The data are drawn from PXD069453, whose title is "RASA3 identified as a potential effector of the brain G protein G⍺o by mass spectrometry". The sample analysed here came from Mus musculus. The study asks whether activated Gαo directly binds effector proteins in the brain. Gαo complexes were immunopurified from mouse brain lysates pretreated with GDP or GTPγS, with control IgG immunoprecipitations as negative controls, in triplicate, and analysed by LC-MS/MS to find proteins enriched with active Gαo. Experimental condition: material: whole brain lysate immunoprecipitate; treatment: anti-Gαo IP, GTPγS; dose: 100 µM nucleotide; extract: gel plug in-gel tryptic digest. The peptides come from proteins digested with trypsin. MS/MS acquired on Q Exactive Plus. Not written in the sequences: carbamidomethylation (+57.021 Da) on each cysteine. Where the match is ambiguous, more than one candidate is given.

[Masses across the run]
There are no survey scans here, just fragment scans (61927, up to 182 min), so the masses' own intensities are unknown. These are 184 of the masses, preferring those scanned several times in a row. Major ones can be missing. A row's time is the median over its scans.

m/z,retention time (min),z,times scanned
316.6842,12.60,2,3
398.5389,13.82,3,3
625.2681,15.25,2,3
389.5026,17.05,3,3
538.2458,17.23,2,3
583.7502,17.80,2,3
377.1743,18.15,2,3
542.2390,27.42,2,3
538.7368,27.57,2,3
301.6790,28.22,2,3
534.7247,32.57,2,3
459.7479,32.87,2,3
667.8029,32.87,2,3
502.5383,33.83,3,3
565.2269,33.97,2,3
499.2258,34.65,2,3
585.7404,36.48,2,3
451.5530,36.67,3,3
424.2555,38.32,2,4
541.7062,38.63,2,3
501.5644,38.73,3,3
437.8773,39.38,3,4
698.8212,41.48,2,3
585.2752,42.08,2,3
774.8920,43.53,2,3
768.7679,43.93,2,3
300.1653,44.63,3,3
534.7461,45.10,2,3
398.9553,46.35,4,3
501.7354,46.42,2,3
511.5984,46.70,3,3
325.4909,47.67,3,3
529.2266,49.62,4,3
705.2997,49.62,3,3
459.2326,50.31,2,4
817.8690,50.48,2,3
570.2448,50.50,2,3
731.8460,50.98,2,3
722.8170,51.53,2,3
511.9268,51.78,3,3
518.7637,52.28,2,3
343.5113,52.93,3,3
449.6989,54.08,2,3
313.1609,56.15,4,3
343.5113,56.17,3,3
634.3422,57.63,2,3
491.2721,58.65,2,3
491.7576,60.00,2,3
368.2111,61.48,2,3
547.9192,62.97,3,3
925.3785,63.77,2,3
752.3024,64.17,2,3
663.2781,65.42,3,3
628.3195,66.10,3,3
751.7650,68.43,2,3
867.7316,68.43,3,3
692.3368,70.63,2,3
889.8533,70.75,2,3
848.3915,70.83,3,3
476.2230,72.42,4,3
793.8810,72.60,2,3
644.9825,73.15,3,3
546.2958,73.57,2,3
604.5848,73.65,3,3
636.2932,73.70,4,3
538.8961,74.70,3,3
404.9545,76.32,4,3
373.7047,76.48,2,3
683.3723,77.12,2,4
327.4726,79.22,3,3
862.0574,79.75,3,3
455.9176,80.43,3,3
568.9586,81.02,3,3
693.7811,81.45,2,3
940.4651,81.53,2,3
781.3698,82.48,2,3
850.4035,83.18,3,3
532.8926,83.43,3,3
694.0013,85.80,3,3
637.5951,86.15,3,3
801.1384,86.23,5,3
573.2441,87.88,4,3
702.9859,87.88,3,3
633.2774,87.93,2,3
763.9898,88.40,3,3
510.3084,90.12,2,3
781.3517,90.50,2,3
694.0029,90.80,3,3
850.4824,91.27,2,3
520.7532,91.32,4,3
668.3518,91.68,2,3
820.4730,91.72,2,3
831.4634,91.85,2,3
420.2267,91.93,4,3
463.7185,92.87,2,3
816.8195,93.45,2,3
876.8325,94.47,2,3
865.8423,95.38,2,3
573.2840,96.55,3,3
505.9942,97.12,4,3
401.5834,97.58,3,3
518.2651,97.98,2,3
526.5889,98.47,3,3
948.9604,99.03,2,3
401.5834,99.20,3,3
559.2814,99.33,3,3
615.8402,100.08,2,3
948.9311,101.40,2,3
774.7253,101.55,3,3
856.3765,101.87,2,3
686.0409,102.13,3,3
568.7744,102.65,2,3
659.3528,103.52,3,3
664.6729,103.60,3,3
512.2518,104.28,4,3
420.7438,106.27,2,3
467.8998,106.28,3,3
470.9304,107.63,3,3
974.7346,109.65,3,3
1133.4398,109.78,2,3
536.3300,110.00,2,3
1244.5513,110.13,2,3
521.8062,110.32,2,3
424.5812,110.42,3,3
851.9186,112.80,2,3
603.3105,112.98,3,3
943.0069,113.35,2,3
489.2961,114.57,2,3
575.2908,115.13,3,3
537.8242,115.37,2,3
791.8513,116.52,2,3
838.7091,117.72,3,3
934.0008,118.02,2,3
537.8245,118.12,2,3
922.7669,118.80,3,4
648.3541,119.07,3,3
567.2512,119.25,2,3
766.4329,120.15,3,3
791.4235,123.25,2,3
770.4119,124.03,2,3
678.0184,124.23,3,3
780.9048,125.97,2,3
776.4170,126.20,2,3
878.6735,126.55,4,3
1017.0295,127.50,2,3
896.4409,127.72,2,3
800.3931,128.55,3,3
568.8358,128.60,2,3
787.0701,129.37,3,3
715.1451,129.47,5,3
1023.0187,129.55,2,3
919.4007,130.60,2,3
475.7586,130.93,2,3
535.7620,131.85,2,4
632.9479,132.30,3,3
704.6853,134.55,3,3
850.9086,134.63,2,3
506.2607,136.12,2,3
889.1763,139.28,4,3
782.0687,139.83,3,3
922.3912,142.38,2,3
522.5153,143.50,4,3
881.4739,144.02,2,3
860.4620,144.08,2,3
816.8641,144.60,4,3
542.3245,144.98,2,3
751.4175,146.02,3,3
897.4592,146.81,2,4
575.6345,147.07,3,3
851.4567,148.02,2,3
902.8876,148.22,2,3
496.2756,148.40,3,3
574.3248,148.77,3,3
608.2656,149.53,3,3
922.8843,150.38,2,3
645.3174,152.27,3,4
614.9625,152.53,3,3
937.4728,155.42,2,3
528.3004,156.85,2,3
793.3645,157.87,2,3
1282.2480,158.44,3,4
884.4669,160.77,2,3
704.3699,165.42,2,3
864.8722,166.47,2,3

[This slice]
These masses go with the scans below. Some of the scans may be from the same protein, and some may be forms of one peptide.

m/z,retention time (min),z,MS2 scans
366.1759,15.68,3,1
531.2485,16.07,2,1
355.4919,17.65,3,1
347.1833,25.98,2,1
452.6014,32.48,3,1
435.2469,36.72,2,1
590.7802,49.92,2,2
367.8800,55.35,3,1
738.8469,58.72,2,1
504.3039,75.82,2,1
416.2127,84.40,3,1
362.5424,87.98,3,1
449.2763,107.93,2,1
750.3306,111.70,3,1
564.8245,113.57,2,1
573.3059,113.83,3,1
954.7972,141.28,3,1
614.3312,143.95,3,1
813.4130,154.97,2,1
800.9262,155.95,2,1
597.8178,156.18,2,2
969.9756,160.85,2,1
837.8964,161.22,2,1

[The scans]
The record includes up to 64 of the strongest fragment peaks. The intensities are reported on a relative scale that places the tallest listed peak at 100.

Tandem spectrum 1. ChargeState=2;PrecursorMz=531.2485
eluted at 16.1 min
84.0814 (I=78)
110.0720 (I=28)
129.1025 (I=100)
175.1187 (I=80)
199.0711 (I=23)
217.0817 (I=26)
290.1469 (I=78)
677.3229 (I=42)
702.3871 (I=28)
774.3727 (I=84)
Peptide call: ESAPSGKDDR
Estimated confidence: near certain, 99%
Alternative assignments: nothing close
Peak assignments: 84.0814 [Imm-K-NH3] | 175.1187 [y_1] | 199.0711 [b_2-H2O] | 217.0817 [b_2] | 290.1469 [y_2] | 677.3229 [y_6] | 774.3727 [y_7]

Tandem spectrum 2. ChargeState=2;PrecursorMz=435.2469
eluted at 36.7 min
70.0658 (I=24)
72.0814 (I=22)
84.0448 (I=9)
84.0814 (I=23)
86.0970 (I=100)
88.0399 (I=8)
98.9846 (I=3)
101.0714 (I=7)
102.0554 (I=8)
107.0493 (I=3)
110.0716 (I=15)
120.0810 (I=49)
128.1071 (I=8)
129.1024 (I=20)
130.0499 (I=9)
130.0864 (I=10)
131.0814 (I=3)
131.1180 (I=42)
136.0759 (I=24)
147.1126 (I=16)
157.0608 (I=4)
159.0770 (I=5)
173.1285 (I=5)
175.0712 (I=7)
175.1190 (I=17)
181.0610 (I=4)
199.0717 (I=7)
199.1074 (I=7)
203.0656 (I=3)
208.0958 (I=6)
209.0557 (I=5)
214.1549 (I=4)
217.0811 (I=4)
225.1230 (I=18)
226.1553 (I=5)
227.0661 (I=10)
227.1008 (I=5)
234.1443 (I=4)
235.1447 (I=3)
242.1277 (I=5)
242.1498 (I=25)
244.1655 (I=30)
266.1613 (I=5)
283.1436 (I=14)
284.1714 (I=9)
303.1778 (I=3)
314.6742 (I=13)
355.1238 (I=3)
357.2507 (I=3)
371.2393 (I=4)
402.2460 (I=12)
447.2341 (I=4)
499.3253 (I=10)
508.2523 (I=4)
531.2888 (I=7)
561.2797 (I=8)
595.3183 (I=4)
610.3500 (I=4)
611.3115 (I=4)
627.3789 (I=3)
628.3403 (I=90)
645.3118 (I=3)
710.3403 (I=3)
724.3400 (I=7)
Peptide call: LQPEVQR
Estimated confidence: very likely, 85%
Alternative assignments: nothing close
Peak assignments: 70.0658 [Imm-P] | 72.0814 [Imm-V] | 84.0448 [Imm-E-H2O] | 86.0970 [Imm-L/I] | 101.0714 [Imm-Q] | 102.0554 [Imm-E] | 175.1190 [y_1] | 199.1074 [int PE-CO] | 214.1549 [a_2] | 225.1230 [b_2-NH3] | 227.1008 [int PE] | 242.1498 [b_2] | 303.1778 [y_2] | 314.6742 [y_5++] | 402.2460 [y_3] | 531.2888 [y_4] | 611.3115 [y_5-NH3] | 628.3403 [y_5]

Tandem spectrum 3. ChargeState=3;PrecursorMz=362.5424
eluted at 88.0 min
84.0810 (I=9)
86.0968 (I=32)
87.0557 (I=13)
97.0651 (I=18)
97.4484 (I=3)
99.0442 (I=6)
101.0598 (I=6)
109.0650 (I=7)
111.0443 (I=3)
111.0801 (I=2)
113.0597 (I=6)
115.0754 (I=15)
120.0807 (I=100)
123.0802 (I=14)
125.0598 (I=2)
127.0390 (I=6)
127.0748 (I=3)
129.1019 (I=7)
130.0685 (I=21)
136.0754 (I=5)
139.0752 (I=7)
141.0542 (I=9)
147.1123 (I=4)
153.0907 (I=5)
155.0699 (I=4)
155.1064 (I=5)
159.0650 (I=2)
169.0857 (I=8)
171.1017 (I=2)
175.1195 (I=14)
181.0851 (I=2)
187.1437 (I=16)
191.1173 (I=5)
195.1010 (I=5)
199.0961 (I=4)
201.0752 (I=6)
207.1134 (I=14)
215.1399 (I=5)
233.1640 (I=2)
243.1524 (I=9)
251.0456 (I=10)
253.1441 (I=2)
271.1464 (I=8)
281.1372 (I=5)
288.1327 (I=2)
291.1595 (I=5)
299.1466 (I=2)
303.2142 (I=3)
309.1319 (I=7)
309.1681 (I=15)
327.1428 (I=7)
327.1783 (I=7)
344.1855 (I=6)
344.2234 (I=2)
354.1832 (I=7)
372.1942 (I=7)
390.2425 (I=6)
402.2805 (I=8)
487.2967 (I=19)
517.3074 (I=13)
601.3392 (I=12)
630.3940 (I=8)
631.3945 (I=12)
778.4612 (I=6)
Peptide call: (+26)-MLTINPSKR
Estimated confidence: very likely, 85%
Alternative assignments: nothing close
Peak assignments: 84.0810 [Imm-K-NH3] | 86.0968 [Imm-L/I] | 87.0557 [Imm-N] | 130.0685 [a_1] | 175.1195 [y_1] | 243.1524 [a_2] | 271.1464 [b_2] | 303.2142 [y_2] | 354.1832 [b_3-H2O] | 372.1942 [b_3] | 390.2425 [y_3] | 487.2967 [y_4] | 601.3392 [y_5]

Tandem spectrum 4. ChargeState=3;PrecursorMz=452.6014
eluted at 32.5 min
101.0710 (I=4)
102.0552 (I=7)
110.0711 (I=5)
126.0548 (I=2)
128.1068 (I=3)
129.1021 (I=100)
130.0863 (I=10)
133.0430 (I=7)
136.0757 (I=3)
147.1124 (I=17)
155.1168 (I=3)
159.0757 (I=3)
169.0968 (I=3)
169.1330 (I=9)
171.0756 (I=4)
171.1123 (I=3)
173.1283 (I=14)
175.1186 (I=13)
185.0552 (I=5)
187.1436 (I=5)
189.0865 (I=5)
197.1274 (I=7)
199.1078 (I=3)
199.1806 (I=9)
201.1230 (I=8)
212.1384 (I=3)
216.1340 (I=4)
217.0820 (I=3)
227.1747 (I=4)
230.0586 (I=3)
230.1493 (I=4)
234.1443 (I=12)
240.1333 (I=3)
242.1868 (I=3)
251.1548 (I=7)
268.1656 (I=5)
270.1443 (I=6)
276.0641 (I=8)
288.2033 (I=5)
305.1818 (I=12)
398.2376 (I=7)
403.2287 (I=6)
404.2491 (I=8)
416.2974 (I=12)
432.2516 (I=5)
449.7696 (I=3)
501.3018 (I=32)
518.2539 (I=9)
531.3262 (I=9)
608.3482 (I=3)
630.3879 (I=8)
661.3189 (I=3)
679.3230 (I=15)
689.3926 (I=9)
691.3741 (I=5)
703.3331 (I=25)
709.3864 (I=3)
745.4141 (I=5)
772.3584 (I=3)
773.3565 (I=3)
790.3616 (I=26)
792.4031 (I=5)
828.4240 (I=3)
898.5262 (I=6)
Peptide call: ESLKPATKPVASK
Estimated confidence: near certain, 99%
Alternative assignments: nothing close
Peak assignments: 102.0552 [a_1] | 129.1021 [y_1-H2O] | 130.0863 [y_1-NH3] | 147.1124 [y_1] | 189.0865 [a_2] | 216.1340 [y_2-H2O] | 217.0820 [b_2] | 234.1443 [y_2] | 251.1548 [y_5++] | 268.1656 [int PVA] | 270.1443 [int PAT] | 305.1818 [y_3] | 398.2376 [int KPAT] | 404.2491 [y_4] | 449.7696 [y_9++] | 501.3018 [y_5] | 709.3864 [b_7-H2O] | 898.5262 [y_9]

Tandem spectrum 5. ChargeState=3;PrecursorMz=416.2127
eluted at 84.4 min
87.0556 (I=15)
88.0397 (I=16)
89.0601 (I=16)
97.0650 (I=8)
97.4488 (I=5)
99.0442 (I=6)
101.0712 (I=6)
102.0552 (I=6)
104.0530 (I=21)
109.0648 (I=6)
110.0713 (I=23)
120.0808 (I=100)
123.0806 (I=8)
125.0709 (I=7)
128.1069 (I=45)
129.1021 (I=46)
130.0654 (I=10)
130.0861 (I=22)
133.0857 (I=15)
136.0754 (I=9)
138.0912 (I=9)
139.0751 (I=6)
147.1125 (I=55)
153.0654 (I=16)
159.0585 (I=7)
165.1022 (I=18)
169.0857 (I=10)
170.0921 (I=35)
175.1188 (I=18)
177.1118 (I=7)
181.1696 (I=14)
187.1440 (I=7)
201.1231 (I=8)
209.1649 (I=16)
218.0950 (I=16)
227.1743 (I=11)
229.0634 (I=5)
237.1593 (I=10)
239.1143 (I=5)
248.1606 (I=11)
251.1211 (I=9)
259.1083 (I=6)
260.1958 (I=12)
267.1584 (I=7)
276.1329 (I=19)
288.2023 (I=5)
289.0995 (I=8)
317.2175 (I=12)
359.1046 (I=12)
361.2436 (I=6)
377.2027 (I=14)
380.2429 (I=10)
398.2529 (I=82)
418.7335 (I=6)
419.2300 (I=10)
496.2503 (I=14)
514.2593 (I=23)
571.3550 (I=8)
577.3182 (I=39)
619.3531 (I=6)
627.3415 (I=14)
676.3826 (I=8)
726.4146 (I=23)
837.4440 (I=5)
Peptide call: NMFQVIHTEK
Estimated confidence: near certain, 99%
Alternative assignments: nothing close
Peak assignments: 87.0556 [a_1] | 101.0712 [Imm-Q] | 102.0552 [Imm-E] | 104.0530 [Imm-M] | 110.0713 [Imm-H] | 120.0808 [Imm-F] | 129.1021 [y_1-H2O] | 130.0861 [y_1-NH3] | 147.1125 [y_1] | 218.0950 [a_2] | 229.0634 [b_2-NH3] | 377.2027 [y_3] | 418.7335 [y_7-H2O++] | 419.2300 [y_7-NH3++] | 496.2503 [y_4-H2O] | 514.2593 [y_4] | 627.3415 [y_5] | 726.4146 [y_6] | 837.4440 [y_7-NH3]

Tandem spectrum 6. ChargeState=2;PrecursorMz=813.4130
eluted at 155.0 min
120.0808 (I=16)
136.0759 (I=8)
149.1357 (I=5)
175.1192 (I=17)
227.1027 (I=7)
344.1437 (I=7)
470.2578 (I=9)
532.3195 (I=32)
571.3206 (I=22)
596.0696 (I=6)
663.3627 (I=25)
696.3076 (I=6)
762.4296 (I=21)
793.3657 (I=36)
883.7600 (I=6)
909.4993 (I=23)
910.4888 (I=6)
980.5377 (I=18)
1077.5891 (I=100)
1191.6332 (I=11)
Peptide call: LSSM(ox)NPAFVMPFLR
Estimated confidence: near certain, 99%
Alternative assignments: nothing close
Peak assignments: 120.0808 [Imm-F] | 175.1192 [y_1] | 532.3195 [y_4] | 663.3627 [y_5] | 762.4296 [y_6] | 909.4993 [y_7] | 980.5377 [y_8] | 1077.5891 [y_9] | 1191.6332 [y_10]

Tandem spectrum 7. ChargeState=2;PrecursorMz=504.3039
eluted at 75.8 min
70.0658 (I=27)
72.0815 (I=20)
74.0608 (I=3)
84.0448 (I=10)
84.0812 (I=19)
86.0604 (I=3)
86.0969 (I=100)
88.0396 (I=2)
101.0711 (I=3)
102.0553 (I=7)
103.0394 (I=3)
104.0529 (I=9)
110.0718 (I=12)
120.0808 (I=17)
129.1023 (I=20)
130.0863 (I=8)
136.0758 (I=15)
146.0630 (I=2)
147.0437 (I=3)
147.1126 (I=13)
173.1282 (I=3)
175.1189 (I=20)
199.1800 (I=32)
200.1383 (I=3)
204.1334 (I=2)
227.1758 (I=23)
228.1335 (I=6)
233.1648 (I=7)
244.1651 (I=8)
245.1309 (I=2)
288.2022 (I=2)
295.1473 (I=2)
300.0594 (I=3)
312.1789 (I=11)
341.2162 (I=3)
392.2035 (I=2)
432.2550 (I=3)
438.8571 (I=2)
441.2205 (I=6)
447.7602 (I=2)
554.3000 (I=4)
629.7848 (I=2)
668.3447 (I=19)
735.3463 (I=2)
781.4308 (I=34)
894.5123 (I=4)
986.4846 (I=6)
Peptide call: ILLNIEHR
Estimated confidence: near certain, 99%
Alternative assignments: nothing close
Peak assignments: 84.0448 [Imm-E-H2O] | 86.0969 [Imm-L/I] | 102.0553 [Imm-E] | 110.0718 [Imm-H] | 175.1189 [y_1] | 199.1800 [a_2] | 200.1383 [int LN-CO] | 227.1758 [b_2] | 228.1335 [int LN] | 295.1473 [y_2-NH3] | 312.1789 [y_2] | 341.2162 [int LLN] | 441.2205 [y_3] | 447.7602 [y_7++] | 554.3000 [y_4] | 668.3447 [y_5] | 781.4308 [y_6] | 894.5123 [y_7]

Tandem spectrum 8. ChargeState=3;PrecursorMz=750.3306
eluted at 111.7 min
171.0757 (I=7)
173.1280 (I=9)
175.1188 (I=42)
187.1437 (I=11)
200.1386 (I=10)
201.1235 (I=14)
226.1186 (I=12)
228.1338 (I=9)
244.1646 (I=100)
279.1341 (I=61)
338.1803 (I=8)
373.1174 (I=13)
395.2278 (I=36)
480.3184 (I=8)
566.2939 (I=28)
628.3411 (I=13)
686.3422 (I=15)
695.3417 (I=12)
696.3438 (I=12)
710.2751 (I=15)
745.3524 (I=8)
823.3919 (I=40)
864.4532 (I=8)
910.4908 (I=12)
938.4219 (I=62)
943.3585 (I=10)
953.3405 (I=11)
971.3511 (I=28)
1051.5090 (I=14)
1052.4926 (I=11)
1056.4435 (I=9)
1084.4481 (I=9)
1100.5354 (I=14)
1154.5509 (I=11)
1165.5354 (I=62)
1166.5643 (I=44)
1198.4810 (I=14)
Peptide call: MRDCFCTINLDQEEVYR
Estimated confidence: near certain, 99%
Alternative assignments: nothing close
Peak assignments: 175.1188 [y_1] | 200.1386 [int IN-CO] | 228.1338 [int IN] | 338.1803 [y_2] | 566.2939 [y_4] | 695.3417 [y_5] | 710.2751 [b_5] | 823.3919 [y_6] | 938.4219 [y_7] | 943.3585 [a_7] | 953.3405 [b_7-H2O] | 971.3511 [b_7] | 1051.5090 [y_8] | 1056.4435 [a_8] | 1084.4481 [b_8] | 1165.5354 [y_9] | 1198.4810 [b_9]

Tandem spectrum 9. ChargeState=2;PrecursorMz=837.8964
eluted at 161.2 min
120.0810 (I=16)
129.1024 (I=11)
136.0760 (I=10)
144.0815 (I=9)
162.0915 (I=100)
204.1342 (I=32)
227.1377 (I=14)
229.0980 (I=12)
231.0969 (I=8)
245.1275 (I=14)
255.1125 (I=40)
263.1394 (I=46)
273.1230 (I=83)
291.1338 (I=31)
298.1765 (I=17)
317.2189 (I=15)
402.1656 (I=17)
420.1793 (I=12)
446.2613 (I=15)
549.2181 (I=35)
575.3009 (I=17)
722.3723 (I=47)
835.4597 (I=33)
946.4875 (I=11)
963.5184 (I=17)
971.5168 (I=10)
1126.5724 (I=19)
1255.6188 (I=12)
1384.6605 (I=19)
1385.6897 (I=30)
Peptide call: (ac)-FTEEYQLFEELGK
Estimated confidence: very likely, 90%
Alternative assignments: nothing close
Peak assignments: 120.0810 [Imm-F] | 129.1024 [y_1-H2O] | 136.0760 [Imm-Y] | 162.0915 [a_1] | 204.1342 [y_2] | 231.0969 [int TE] | 263.1394 [a_2] | 273.1230 [b_2-H2O] | 291.1338 [b_2] | 317.2189 [y_3] | 402.1656 [b_3-H2O] | 420.1793 [b_3] | 446.2613 [y_4] | 549.2181 [b_4] | 575.3009 [y_5] | 722.3723 [y_6] | 835.4597 [y_7] | 946.4875 [y_8-NH3] | 963.5184 [y_8] | 1126.5724 [y_9] | 1255.6188 [y_10] | 1384.6605 [y_11]

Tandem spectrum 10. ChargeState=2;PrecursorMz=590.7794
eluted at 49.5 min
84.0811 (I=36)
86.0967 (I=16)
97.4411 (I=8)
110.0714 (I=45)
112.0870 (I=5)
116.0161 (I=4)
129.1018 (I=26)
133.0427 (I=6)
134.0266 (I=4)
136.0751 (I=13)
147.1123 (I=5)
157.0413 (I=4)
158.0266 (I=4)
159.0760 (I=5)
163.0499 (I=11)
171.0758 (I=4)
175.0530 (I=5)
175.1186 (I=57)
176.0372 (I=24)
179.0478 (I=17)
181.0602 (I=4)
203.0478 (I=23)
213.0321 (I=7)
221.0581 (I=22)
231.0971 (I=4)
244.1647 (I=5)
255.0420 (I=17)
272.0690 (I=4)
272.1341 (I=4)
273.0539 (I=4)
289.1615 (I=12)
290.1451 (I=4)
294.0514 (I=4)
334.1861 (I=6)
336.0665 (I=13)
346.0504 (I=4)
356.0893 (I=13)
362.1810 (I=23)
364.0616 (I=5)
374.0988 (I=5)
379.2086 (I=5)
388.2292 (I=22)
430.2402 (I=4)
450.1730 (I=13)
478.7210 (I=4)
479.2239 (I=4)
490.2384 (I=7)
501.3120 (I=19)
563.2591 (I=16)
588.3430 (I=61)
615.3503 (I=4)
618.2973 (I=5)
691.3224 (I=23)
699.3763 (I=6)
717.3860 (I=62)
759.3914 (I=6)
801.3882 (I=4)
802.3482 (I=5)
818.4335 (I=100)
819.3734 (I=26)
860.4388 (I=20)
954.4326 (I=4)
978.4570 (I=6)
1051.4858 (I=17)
Peptide call: (pyro)-QIHQQLCDR
Estimated confidence: near certain, 99%
Alternative assignments: nothing close
Peak assignments: 86.0967 [Imm-L/I] | 110.0714 [Imm-H] | 112.0870 [Imm-R-NH3] | 133.0427 [Imm-C(cam)] | 175.1186 [y_1] | 272.1341 [y_2-H2O] | 290.1451 [y_2] | 334.1861 [a_3] | 362.1810 [b_3] | 379.2086 [int IHQ] | 450.1730 [y_3] | 478.7210 [y_7++] | 479.2239 [y_7++ isotope] | 490.2384 [b_4] | 563.2591 [y_4] | 618.2973 [b_5] | 691.3224 [y_5] | 802.3482 [y_6-NH3] | 819.3734 [y_6]

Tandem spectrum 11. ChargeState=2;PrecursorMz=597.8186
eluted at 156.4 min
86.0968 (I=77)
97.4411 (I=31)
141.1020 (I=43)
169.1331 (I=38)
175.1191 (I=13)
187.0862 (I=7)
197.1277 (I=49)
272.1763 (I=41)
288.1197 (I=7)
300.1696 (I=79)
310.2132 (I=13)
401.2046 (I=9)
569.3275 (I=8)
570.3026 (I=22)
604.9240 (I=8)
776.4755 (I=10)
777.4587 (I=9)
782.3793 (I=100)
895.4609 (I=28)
Peptide call: IWIPDTFFR
Estimated confidence: very likely, 85%
Alternative assignments: LWIPDTFFR (long shot, 10%)
Peak assignments under the best match: 86.0968 [Imm-L/I] | 175.1191 [y_1] | 272.1763 [a_2] | 300.1696 [b_2] | 570.3026 [y_4] | 782.3793 [y_6] | 895.4609 [y_7]

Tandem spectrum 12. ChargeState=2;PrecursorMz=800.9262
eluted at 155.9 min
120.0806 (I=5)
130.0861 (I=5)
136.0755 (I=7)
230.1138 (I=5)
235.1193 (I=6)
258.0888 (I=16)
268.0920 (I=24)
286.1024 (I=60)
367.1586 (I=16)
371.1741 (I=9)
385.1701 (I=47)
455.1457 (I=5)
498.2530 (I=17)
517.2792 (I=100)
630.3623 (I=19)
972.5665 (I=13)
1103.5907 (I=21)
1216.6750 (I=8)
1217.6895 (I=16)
Peptide call: (ac)-ENVIMTQILPCIK
Estimated confidence: very likely, 85%
Alternative assignments: nothing close
Peak assignments: 130.0861 [y_1-NH3] | 230.1138 [int TQ] | 258.0888 [int PC] | 268.0920 [b_2-H2O] | 286.1024 [b_2] | 367.1586 [b_3-H2O] | 371.1741 [int LPC] | 385.1701 [b_3] | 498.2530 [b_4] | 517.2792 [y_4] | 630.3623 [y_5] | 1103.5907 [y_9] | 1216.6750 [y_10]

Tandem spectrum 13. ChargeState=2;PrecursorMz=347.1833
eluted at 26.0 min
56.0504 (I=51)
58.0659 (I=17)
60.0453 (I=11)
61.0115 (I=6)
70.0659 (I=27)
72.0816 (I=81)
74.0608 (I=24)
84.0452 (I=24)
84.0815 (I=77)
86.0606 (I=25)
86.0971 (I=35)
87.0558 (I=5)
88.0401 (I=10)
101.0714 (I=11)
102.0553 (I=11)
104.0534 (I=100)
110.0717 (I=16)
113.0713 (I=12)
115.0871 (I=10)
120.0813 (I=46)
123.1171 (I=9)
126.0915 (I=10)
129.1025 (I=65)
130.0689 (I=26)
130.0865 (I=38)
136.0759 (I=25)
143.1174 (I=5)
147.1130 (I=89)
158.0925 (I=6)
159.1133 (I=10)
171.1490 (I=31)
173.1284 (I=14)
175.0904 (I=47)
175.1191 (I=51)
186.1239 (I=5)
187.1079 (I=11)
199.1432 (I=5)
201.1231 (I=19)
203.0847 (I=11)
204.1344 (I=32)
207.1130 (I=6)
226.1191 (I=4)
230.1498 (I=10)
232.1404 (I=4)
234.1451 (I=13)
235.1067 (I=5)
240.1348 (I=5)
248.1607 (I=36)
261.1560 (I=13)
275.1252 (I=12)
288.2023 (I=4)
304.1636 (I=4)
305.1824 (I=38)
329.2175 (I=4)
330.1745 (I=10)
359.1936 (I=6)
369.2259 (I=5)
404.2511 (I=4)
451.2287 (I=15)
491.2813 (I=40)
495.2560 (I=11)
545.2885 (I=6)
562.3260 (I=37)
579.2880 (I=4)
Peptide call: MASVTGK
Estimated confidence: near certain, 99%
Alternative assignments: nothing close
Peak assignments: 60.0453 [Imm-S] | 72.0816 [Imm-V] | 74.0608 [Imm-T] | 84.0815 [Imm-K-NH3] | 104.0534 [Imm-M] | 129.1025 [y_1-H2O] | 130.0865 [y_1-NH3] | 147.1130 [y_1] | 175.0904 [a_2] | 186.1239 [y_2-H2O] | 187.1079 [y_2-NH3] | 203.0847 [b_2] | 204.1344 [y_2] | 305.1824 [y_3] | 359.1936 [int ASVT] | 404.2511 [y_4] | 491.2813 [y_5] | 545.2885 [y_6-NH3] | 562.3260 [y_6]

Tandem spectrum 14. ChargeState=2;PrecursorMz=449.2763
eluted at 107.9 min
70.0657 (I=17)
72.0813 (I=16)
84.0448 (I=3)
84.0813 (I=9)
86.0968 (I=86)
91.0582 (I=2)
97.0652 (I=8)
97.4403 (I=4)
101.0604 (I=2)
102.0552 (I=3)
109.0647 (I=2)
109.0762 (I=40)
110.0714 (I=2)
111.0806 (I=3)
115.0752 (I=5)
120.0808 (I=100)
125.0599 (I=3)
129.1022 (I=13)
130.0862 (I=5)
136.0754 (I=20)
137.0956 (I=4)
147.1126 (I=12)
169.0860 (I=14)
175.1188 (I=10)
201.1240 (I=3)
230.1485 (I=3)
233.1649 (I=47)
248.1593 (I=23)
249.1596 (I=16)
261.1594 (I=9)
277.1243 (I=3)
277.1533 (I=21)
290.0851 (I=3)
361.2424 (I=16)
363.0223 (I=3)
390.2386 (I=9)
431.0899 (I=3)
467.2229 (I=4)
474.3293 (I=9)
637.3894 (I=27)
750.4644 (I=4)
Peptide call: FLYIITK
Estimated confidence: near certain, 98%
Alternative assignments: nothing close
Peak assignments: 84.0813 [Imm-K-NH3] | 86.0968 [Imm-L/I] | 120.0808 [Imm-F] | 129.1022 [y_1-H2O] | 130.0862 [y_1-NH3] | 136.0754 [Imm-Y] | 147.1126 [y_1] | 230.1485 [y_2-H2O] | 233.1649 [a_2] | 248.1593 [y_2] | 249.1596 [int LY-CO] | 261.1594 [b_2] | 277.1533 [int LY] | 361.2424 [y_3] | 390.2386 [int LYI] | 474.3293 [y_4] | 637.3894 [y_5] | 750.4644 [y_6]

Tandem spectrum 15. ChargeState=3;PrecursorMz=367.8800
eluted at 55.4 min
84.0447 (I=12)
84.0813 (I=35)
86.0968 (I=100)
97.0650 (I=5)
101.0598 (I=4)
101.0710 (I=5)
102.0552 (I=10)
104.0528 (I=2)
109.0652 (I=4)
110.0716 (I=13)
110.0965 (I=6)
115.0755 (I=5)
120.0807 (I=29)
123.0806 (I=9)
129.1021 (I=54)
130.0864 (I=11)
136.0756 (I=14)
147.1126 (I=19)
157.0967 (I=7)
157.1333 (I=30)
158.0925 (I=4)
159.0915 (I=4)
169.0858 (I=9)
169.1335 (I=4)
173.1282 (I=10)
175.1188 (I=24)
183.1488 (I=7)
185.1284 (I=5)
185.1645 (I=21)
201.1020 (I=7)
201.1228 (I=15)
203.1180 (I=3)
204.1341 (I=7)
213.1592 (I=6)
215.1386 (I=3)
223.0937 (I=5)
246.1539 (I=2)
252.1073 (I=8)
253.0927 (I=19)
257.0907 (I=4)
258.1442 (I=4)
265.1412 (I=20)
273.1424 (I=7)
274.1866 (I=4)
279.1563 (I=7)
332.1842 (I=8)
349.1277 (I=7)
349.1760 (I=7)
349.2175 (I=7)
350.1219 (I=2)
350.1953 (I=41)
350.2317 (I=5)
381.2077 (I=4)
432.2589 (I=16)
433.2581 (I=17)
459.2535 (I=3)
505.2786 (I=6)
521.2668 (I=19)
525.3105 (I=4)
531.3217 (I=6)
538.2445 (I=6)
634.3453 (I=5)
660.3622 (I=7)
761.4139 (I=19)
Peptide call: ALGVTEDRLK
Estimated confidence: near certain, 99%
Alternative assignments: nothing close
Peak assignments: 84.0447 [Imm-E-H2O] | 84.0813 [Imm-K-NH3] | 86.0968 [Imm-L/I] | 102.0552 [Imm-E] | 129.1021 [y_1-H2O] | 130.0864 [y_1-NH3] | 147.1126 [y_1] | 157.1333 [a_2] | 185.1284 [b_2] | 258.1442 [int GVT] | 381.2077 [y_6++] | 459.2535 [y_8++] | 531.3217 [y_4] | 660.3622 [y_5] | 761.4139 [y_6]

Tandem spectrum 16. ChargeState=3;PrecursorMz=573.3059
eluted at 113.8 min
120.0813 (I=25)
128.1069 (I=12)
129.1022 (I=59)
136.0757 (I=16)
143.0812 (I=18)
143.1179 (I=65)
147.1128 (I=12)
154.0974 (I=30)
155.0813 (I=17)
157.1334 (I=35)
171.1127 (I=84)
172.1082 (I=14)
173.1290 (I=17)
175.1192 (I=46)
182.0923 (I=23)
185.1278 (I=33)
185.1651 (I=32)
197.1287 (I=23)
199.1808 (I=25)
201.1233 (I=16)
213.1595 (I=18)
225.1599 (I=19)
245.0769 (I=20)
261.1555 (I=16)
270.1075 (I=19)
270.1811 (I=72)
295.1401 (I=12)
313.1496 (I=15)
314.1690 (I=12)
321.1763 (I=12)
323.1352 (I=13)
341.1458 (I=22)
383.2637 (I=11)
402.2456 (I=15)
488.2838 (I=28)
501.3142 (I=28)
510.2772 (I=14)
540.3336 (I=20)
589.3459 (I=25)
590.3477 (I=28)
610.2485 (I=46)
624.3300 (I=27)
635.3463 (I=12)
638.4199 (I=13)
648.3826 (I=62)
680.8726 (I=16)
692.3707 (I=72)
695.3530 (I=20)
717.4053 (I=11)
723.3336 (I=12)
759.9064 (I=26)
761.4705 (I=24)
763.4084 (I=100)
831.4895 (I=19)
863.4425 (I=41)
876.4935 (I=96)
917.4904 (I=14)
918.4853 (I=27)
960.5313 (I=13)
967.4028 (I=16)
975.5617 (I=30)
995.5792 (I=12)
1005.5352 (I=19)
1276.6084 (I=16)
Peptide call: VTLKPVLDEICESSK
Estimated confidence: very likely, 90%
Alternative assignments: nothing close
Peak assignments: 129.1022 [y_1-H2O] | 147.1128 [y_1] | 173.1290 [a_2] | 201.1233 [b_2] | 270.1811 [b_5++] | 321.1763 [y_3] | 610.2485 [y_5] | 638.4199 [b_6] | 723.3336 [y_6] | 967.4028 [y_8] | 995.5792 [b_9] | 1276.6084 [y_11]
Looks chimeric with: AVVLAGFGGLNK, charge 2, m/z 573.34; its peaks: 171.1127 [b_2] | 261.1555 [y_2] | 383.2637 [b_4] | 488.2838 [y_5] | 635.3463 [y_6] | 692.3707 [y_7] | 763.4084 [y_8] | 876.4935 [y_9] | 975.5617 [y_10]

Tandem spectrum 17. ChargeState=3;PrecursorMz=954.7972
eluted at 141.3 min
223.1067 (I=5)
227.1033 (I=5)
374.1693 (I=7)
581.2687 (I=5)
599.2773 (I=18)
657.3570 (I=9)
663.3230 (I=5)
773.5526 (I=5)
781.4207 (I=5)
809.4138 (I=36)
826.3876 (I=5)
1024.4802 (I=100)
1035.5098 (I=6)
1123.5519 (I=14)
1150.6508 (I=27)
Peptide call: HSSSSLPLPEFVDNTQVPTYCLNTR
Estimated confidence: very likely, 90%
Alternative assignments: nothing close
Peak assignments: 227.1033 [int PE] | 374.1693 [int PEF] | 581.2687 [b_6-H2O] | 599.2773 [b_6] | 663.3230 [y_5] | 781.4207 [a_8] | 809.4138 [b_8] | 826.3876 [y_6] | 1024.4802 [y_8] | 1035.5098 [b_10] | 1123.5519 [y_9]

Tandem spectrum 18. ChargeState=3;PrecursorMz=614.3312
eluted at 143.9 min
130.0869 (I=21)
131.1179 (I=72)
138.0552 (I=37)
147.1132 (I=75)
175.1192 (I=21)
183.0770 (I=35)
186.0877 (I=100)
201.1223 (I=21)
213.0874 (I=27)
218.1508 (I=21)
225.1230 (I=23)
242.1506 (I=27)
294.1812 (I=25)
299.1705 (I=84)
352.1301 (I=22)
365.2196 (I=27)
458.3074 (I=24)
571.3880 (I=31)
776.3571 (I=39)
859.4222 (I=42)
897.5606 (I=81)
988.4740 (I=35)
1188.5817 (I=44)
Peptide call: LQGQLLSIEHEVEAFK
Estimated confidence: near certain, 99%
Alternative assignments: nothing close
Peak assignments: 130.0869 [y_1-NH3] | 147.1132 [y_1] | 186.0877 [int QG] | 201.1223 [int LS] | 225.1230 [b_2-NH3] | 242.1506 [b_2] | 294.1812 [y_2] | 299.1705 [b_3] | 365.2196 [y_3] | 859.4222 [y_7] | 988.4740 [y_8] | 1188.5817 [y_10]

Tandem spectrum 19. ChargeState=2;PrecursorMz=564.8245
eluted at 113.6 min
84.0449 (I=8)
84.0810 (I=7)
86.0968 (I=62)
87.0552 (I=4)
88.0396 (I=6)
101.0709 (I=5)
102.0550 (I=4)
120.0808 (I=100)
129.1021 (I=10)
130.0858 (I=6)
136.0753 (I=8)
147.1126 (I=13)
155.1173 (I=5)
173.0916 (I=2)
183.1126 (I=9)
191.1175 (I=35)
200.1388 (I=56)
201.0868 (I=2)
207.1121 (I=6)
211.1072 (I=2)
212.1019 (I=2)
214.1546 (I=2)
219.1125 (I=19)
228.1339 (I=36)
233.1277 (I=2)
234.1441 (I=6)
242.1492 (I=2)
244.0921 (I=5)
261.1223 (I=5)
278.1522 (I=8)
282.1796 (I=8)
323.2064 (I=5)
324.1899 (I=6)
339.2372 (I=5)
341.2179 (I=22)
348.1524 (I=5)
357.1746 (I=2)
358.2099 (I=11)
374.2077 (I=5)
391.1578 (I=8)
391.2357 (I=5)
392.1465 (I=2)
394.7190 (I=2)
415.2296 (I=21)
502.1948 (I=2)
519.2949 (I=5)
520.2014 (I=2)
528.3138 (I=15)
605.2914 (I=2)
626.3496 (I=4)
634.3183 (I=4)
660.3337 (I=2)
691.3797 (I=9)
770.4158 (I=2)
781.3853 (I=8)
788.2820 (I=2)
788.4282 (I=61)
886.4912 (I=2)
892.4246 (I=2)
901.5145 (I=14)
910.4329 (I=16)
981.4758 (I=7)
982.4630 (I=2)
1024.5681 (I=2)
Peptide call: NLLPYLGPNK
Estimated confidence: near certain, 99%
Alternative assignments: nothing close
Peak assignments: 84.0810 [Imm-K-NH3] | 86.0968 [Imm-L/I] | 87.0552 [a_1] | 129.1021 [y_1-H2O] | 130.0858 [y_1-NH3] | 136.0753 [Imm-Y] | 147.1126 [y_1] | 200.1388 [a_2] | 211.1072 [b_2-NH3] | 212.1019 [int PN] | 228.1339 [b_2] | 233.1277 [int PY-CO] | 261.1223 [int PY] | 323.2064 [b_3-H2O] | 324.1899 [b_3-NH3] | 341.2179 [b_3] | 358.2099 [y_3] | 374.2077 [int LPY] | 394.7190 [y_7++] | 415.2296 [y_4] | 528.3138 [y_5] | 691.3797 [y_6] | 788.4282 [y_7] | 901.5145 [y_8]
Looks chimeric with: FAEFDQIMK, charge 2, m/z 564.77; its peaks: 219.1125 [b_2] | 278.1522 [y_2] | 348.1524 [b_3] | 391.2357 [y_3] | 519.2949 [y_4] | 634.3183 [y_5] | 781.3853 [y_6] | 910.4329 [y_7] | 981.4758 [y_8]

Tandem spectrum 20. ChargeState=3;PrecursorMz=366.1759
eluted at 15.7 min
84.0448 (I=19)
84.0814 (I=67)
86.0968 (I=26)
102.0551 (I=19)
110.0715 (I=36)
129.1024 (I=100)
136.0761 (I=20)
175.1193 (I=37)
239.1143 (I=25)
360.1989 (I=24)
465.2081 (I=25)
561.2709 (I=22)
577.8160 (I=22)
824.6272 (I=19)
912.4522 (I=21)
Peptide call: HTPEAGGSGQR
Estimated confidence: near certain, 99%
Alternative assignments: nothing close
Peak assignments: 84.0448 [Imm-E-H2O] | 102.0551 [Imm-E] | 110.0715 [Imm-H] | 175.1193 [y_1] | 239.1143 [b_2] | 360.1989 [y_3] | 465.2081 [b_4] | 561.2709 [y_6]

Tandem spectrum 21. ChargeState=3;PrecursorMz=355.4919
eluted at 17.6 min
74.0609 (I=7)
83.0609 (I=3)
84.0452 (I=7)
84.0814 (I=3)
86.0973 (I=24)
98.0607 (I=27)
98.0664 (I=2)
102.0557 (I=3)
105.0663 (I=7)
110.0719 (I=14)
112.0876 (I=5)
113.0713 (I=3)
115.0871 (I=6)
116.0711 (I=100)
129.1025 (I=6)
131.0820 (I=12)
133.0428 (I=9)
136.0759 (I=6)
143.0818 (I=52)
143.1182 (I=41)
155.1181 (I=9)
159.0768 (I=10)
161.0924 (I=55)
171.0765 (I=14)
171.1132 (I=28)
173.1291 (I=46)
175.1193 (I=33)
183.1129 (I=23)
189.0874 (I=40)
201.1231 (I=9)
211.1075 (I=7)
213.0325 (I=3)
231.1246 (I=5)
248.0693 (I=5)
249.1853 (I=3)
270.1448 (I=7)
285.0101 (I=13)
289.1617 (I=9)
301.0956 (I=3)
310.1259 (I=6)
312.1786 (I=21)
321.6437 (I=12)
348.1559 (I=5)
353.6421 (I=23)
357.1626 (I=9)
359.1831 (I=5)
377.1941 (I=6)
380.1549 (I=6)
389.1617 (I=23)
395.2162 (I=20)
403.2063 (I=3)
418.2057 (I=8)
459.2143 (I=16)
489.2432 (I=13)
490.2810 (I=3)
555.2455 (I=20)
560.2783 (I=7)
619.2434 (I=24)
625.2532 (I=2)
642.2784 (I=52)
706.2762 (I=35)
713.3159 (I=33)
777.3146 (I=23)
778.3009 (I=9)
Peptide call: STVASCM(ox)HR
Estimated confidence: near certain, 99%
Alternative assignments: nothing close
Peak assignments: 74.0609 [Imm-T] | 110.0719 [Imm-H] | 112.0876 [Imm-R-NH3] | 133.0428 [Imm-C(cam)] | 161.0924 [a_2] | 171.0765 [b_2-H2O] | 175.1193 [y_1] | 189.0874 [b_2] | 270.1448 [b_3-H2O] | 310.1259 [y_4++] | 312.1786 [y_2] | 321.6437 [y_5-CH4SO++] | 353.6421 [y_5++] | 357.1626 [y_6-CH4SO++] | 380.1549 [y_6-H2O++] | 389.1617 [y_6++] | 395.2162 [y_3-CH4SO] | 459.2143 [y_3] | 555.2455 [y_4-CH4SO] | 619.2434 [y_4] | 642.2784 [y_5-CH4SO] | 706.2762 [y_5] | 713.3159 [y_6-CH4SO] | 777.3146 [y_6]

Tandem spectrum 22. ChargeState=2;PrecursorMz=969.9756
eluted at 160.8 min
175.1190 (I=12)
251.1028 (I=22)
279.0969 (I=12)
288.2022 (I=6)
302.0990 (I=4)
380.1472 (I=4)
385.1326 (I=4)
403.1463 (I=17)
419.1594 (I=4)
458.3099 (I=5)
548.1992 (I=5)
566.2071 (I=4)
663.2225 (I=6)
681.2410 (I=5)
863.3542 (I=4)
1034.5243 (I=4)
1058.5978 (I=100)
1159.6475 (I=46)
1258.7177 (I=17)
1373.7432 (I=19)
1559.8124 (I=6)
Peptide call: DYTGEDVTPENFLAVLR
Estimated confidence: near certain, 99%
Alternative assignments: nothing close
Peak assignments: 175.1190 [y_1] | 251.1028 [a_2] | 279.0969 [b_2] | 288.2022 [y_2] | 302.0990 [int GED] | 380.1472 [b_3] | 403.1463 [int TGED] | 419.1594 [b_4-H2O] | 458.3099 [y_4] | 548.1992 [b_5-H2O] | 566.2071 [b_5] | 663.2225 [b_6-H2O] | 681.2410 [b_6] | 863.3542 [b_8-H2O] | 1058.5978 [y_9] | 1159.6475 [y_10] | 1258.7177 [y_11] | 1373.7432 [y_12] | 1559.8124 [y_14]

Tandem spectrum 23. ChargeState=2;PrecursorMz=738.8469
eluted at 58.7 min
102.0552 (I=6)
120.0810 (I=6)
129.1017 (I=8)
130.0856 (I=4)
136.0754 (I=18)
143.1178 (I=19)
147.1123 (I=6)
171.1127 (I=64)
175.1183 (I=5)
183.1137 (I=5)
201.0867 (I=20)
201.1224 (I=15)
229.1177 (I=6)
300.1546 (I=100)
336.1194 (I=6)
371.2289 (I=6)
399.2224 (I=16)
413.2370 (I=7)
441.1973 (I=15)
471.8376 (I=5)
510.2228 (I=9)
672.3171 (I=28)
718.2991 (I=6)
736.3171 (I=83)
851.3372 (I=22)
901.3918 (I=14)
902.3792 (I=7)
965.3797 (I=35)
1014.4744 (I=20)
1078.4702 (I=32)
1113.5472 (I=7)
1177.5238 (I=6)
Peptide call: VAEVLNDPESM(ox)EK
Estimated confidence: near certain, 99%
Alternative assignments: nothing close
Peak assignments: 102.0552 [Imm-E] | 129.1017 [y_1-H2O] | 130.0856 [y_1-NH3] | 143.1178 [a_2] | 147.1123 [y_1] | 171.1127 [b_2] | 201.0867 [int AE] | 201.1224 [int EV-CO] | 229.1177 [int EV] | 300.1546 [b_3] | 371.2289 [a_4] | 399.2224 [b_4] | 413.2370 [int AEVL] | 510.2228 [y_4] | 672.3171 [y_6-CH4SO] | 718.2991 [y_6-H2O] | 736.3171 [y_6] | 851.3372 [y_7] | 901.3918 [y_8-CH4SO] | 965.3797 [y_8] | 1014.4744 [y_9-CH4SO] | 1078.4702 [y_9] | 1177.5238 [y_10]

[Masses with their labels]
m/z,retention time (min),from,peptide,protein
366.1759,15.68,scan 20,HTPEAGGSGQR,Akap5
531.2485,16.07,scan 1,ESAPSGKDDR,Akap5
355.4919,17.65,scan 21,STVASCM(ox)HR,Camk2a
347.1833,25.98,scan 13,MASVTGK,Gpd2
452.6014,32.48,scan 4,ESLKPATKPVASK,Map1b
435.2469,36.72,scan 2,LQPEVQR,Tbc1d24
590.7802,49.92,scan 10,(pyro)-QIHQQLCDR,Tbcd
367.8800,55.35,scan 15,ALGVTEDRLK,Letm1
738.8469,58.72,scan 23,VAEVLNDPESM(ox)EK,Klc1
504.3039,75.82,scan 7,ILLNIEHR,Mtor
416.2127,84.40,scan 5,NMFQVIHTEK,Rasa2
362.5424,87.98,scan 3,(+26)-MLTINPSKR,Camk2a
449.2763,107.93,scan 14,FLYIITK,Tbcd (or a close relative)
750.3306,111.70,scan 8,MRDCFCTINLDQEEVYR,Rasa2
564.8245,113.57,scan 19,NLLPYLGPNK,Rasa2
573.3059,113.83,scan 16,VTLKPVLDEICESSK,Rasa2
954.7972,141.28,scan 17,HSSSSLPLPEFVDNTQVPTYCLNTR,Tbc1d24
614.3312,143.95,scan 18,LQGQLLSIEHEVEAFK,Dnm3
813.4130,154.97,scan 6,LSSM(ox)NPAFVMPFLR,Mtor
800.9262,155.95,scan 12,(ac)-ENVIMTQILPCIK,Ppp2r1a
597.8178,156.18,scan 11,IWIPDTFFR,Gabrg2 (or a close relative)
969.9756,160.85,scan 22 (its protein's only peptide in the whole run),DYTGEDVTPENFLAVLR,Lgmn (rests on one peptide)
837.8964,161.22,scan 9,(ac)-FTEEYQLFEELGK,Camk2a

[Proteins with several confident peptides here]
- Scans 1 and 20: 2 peptides of A-kinase anchor protein 5 (Akap5, D3YVF0). These scans cover residues 61-71 and 280-289 of its 745 residues.
- Scans 2 and 17: 2 peptides of TBC1 domain family member 24 (Tbc1d24, Q3UUG6). These scans cover residues 85-109 and 435-441 of its 561 residues.
- Scans 3, 9 and 21: 3 peptides of Calcium/calmodulin-dependent protein kinase type II subunit alpha (Camk2a, P11798). These scans cover residues 9-21, 251-259 and 275-283 of its 478 residues.
- Scans 5, 8, 16 and 19: 4 peptides of Ras GTPase-activating protein 2 (Rasa2, P58069). These scans cover residues 48-74, 419-433 and 671-680 of its 847 residues.
- Scans 6 and 7: 2 peptides of Serine/threonine-protein kinase mTOR (Mtor, Q9JLN9). These scans cover residues 718-731 and 2259-2266 of its 2549 residues.
- Scans 10 and 14: 2 peptides of Tubulin-specific chaperone D (Tbcd, Q8BYA0). These scans cover residues 105-111 and 659-667 of its 1196 residues. 1 of the peptides could also come from a close relative.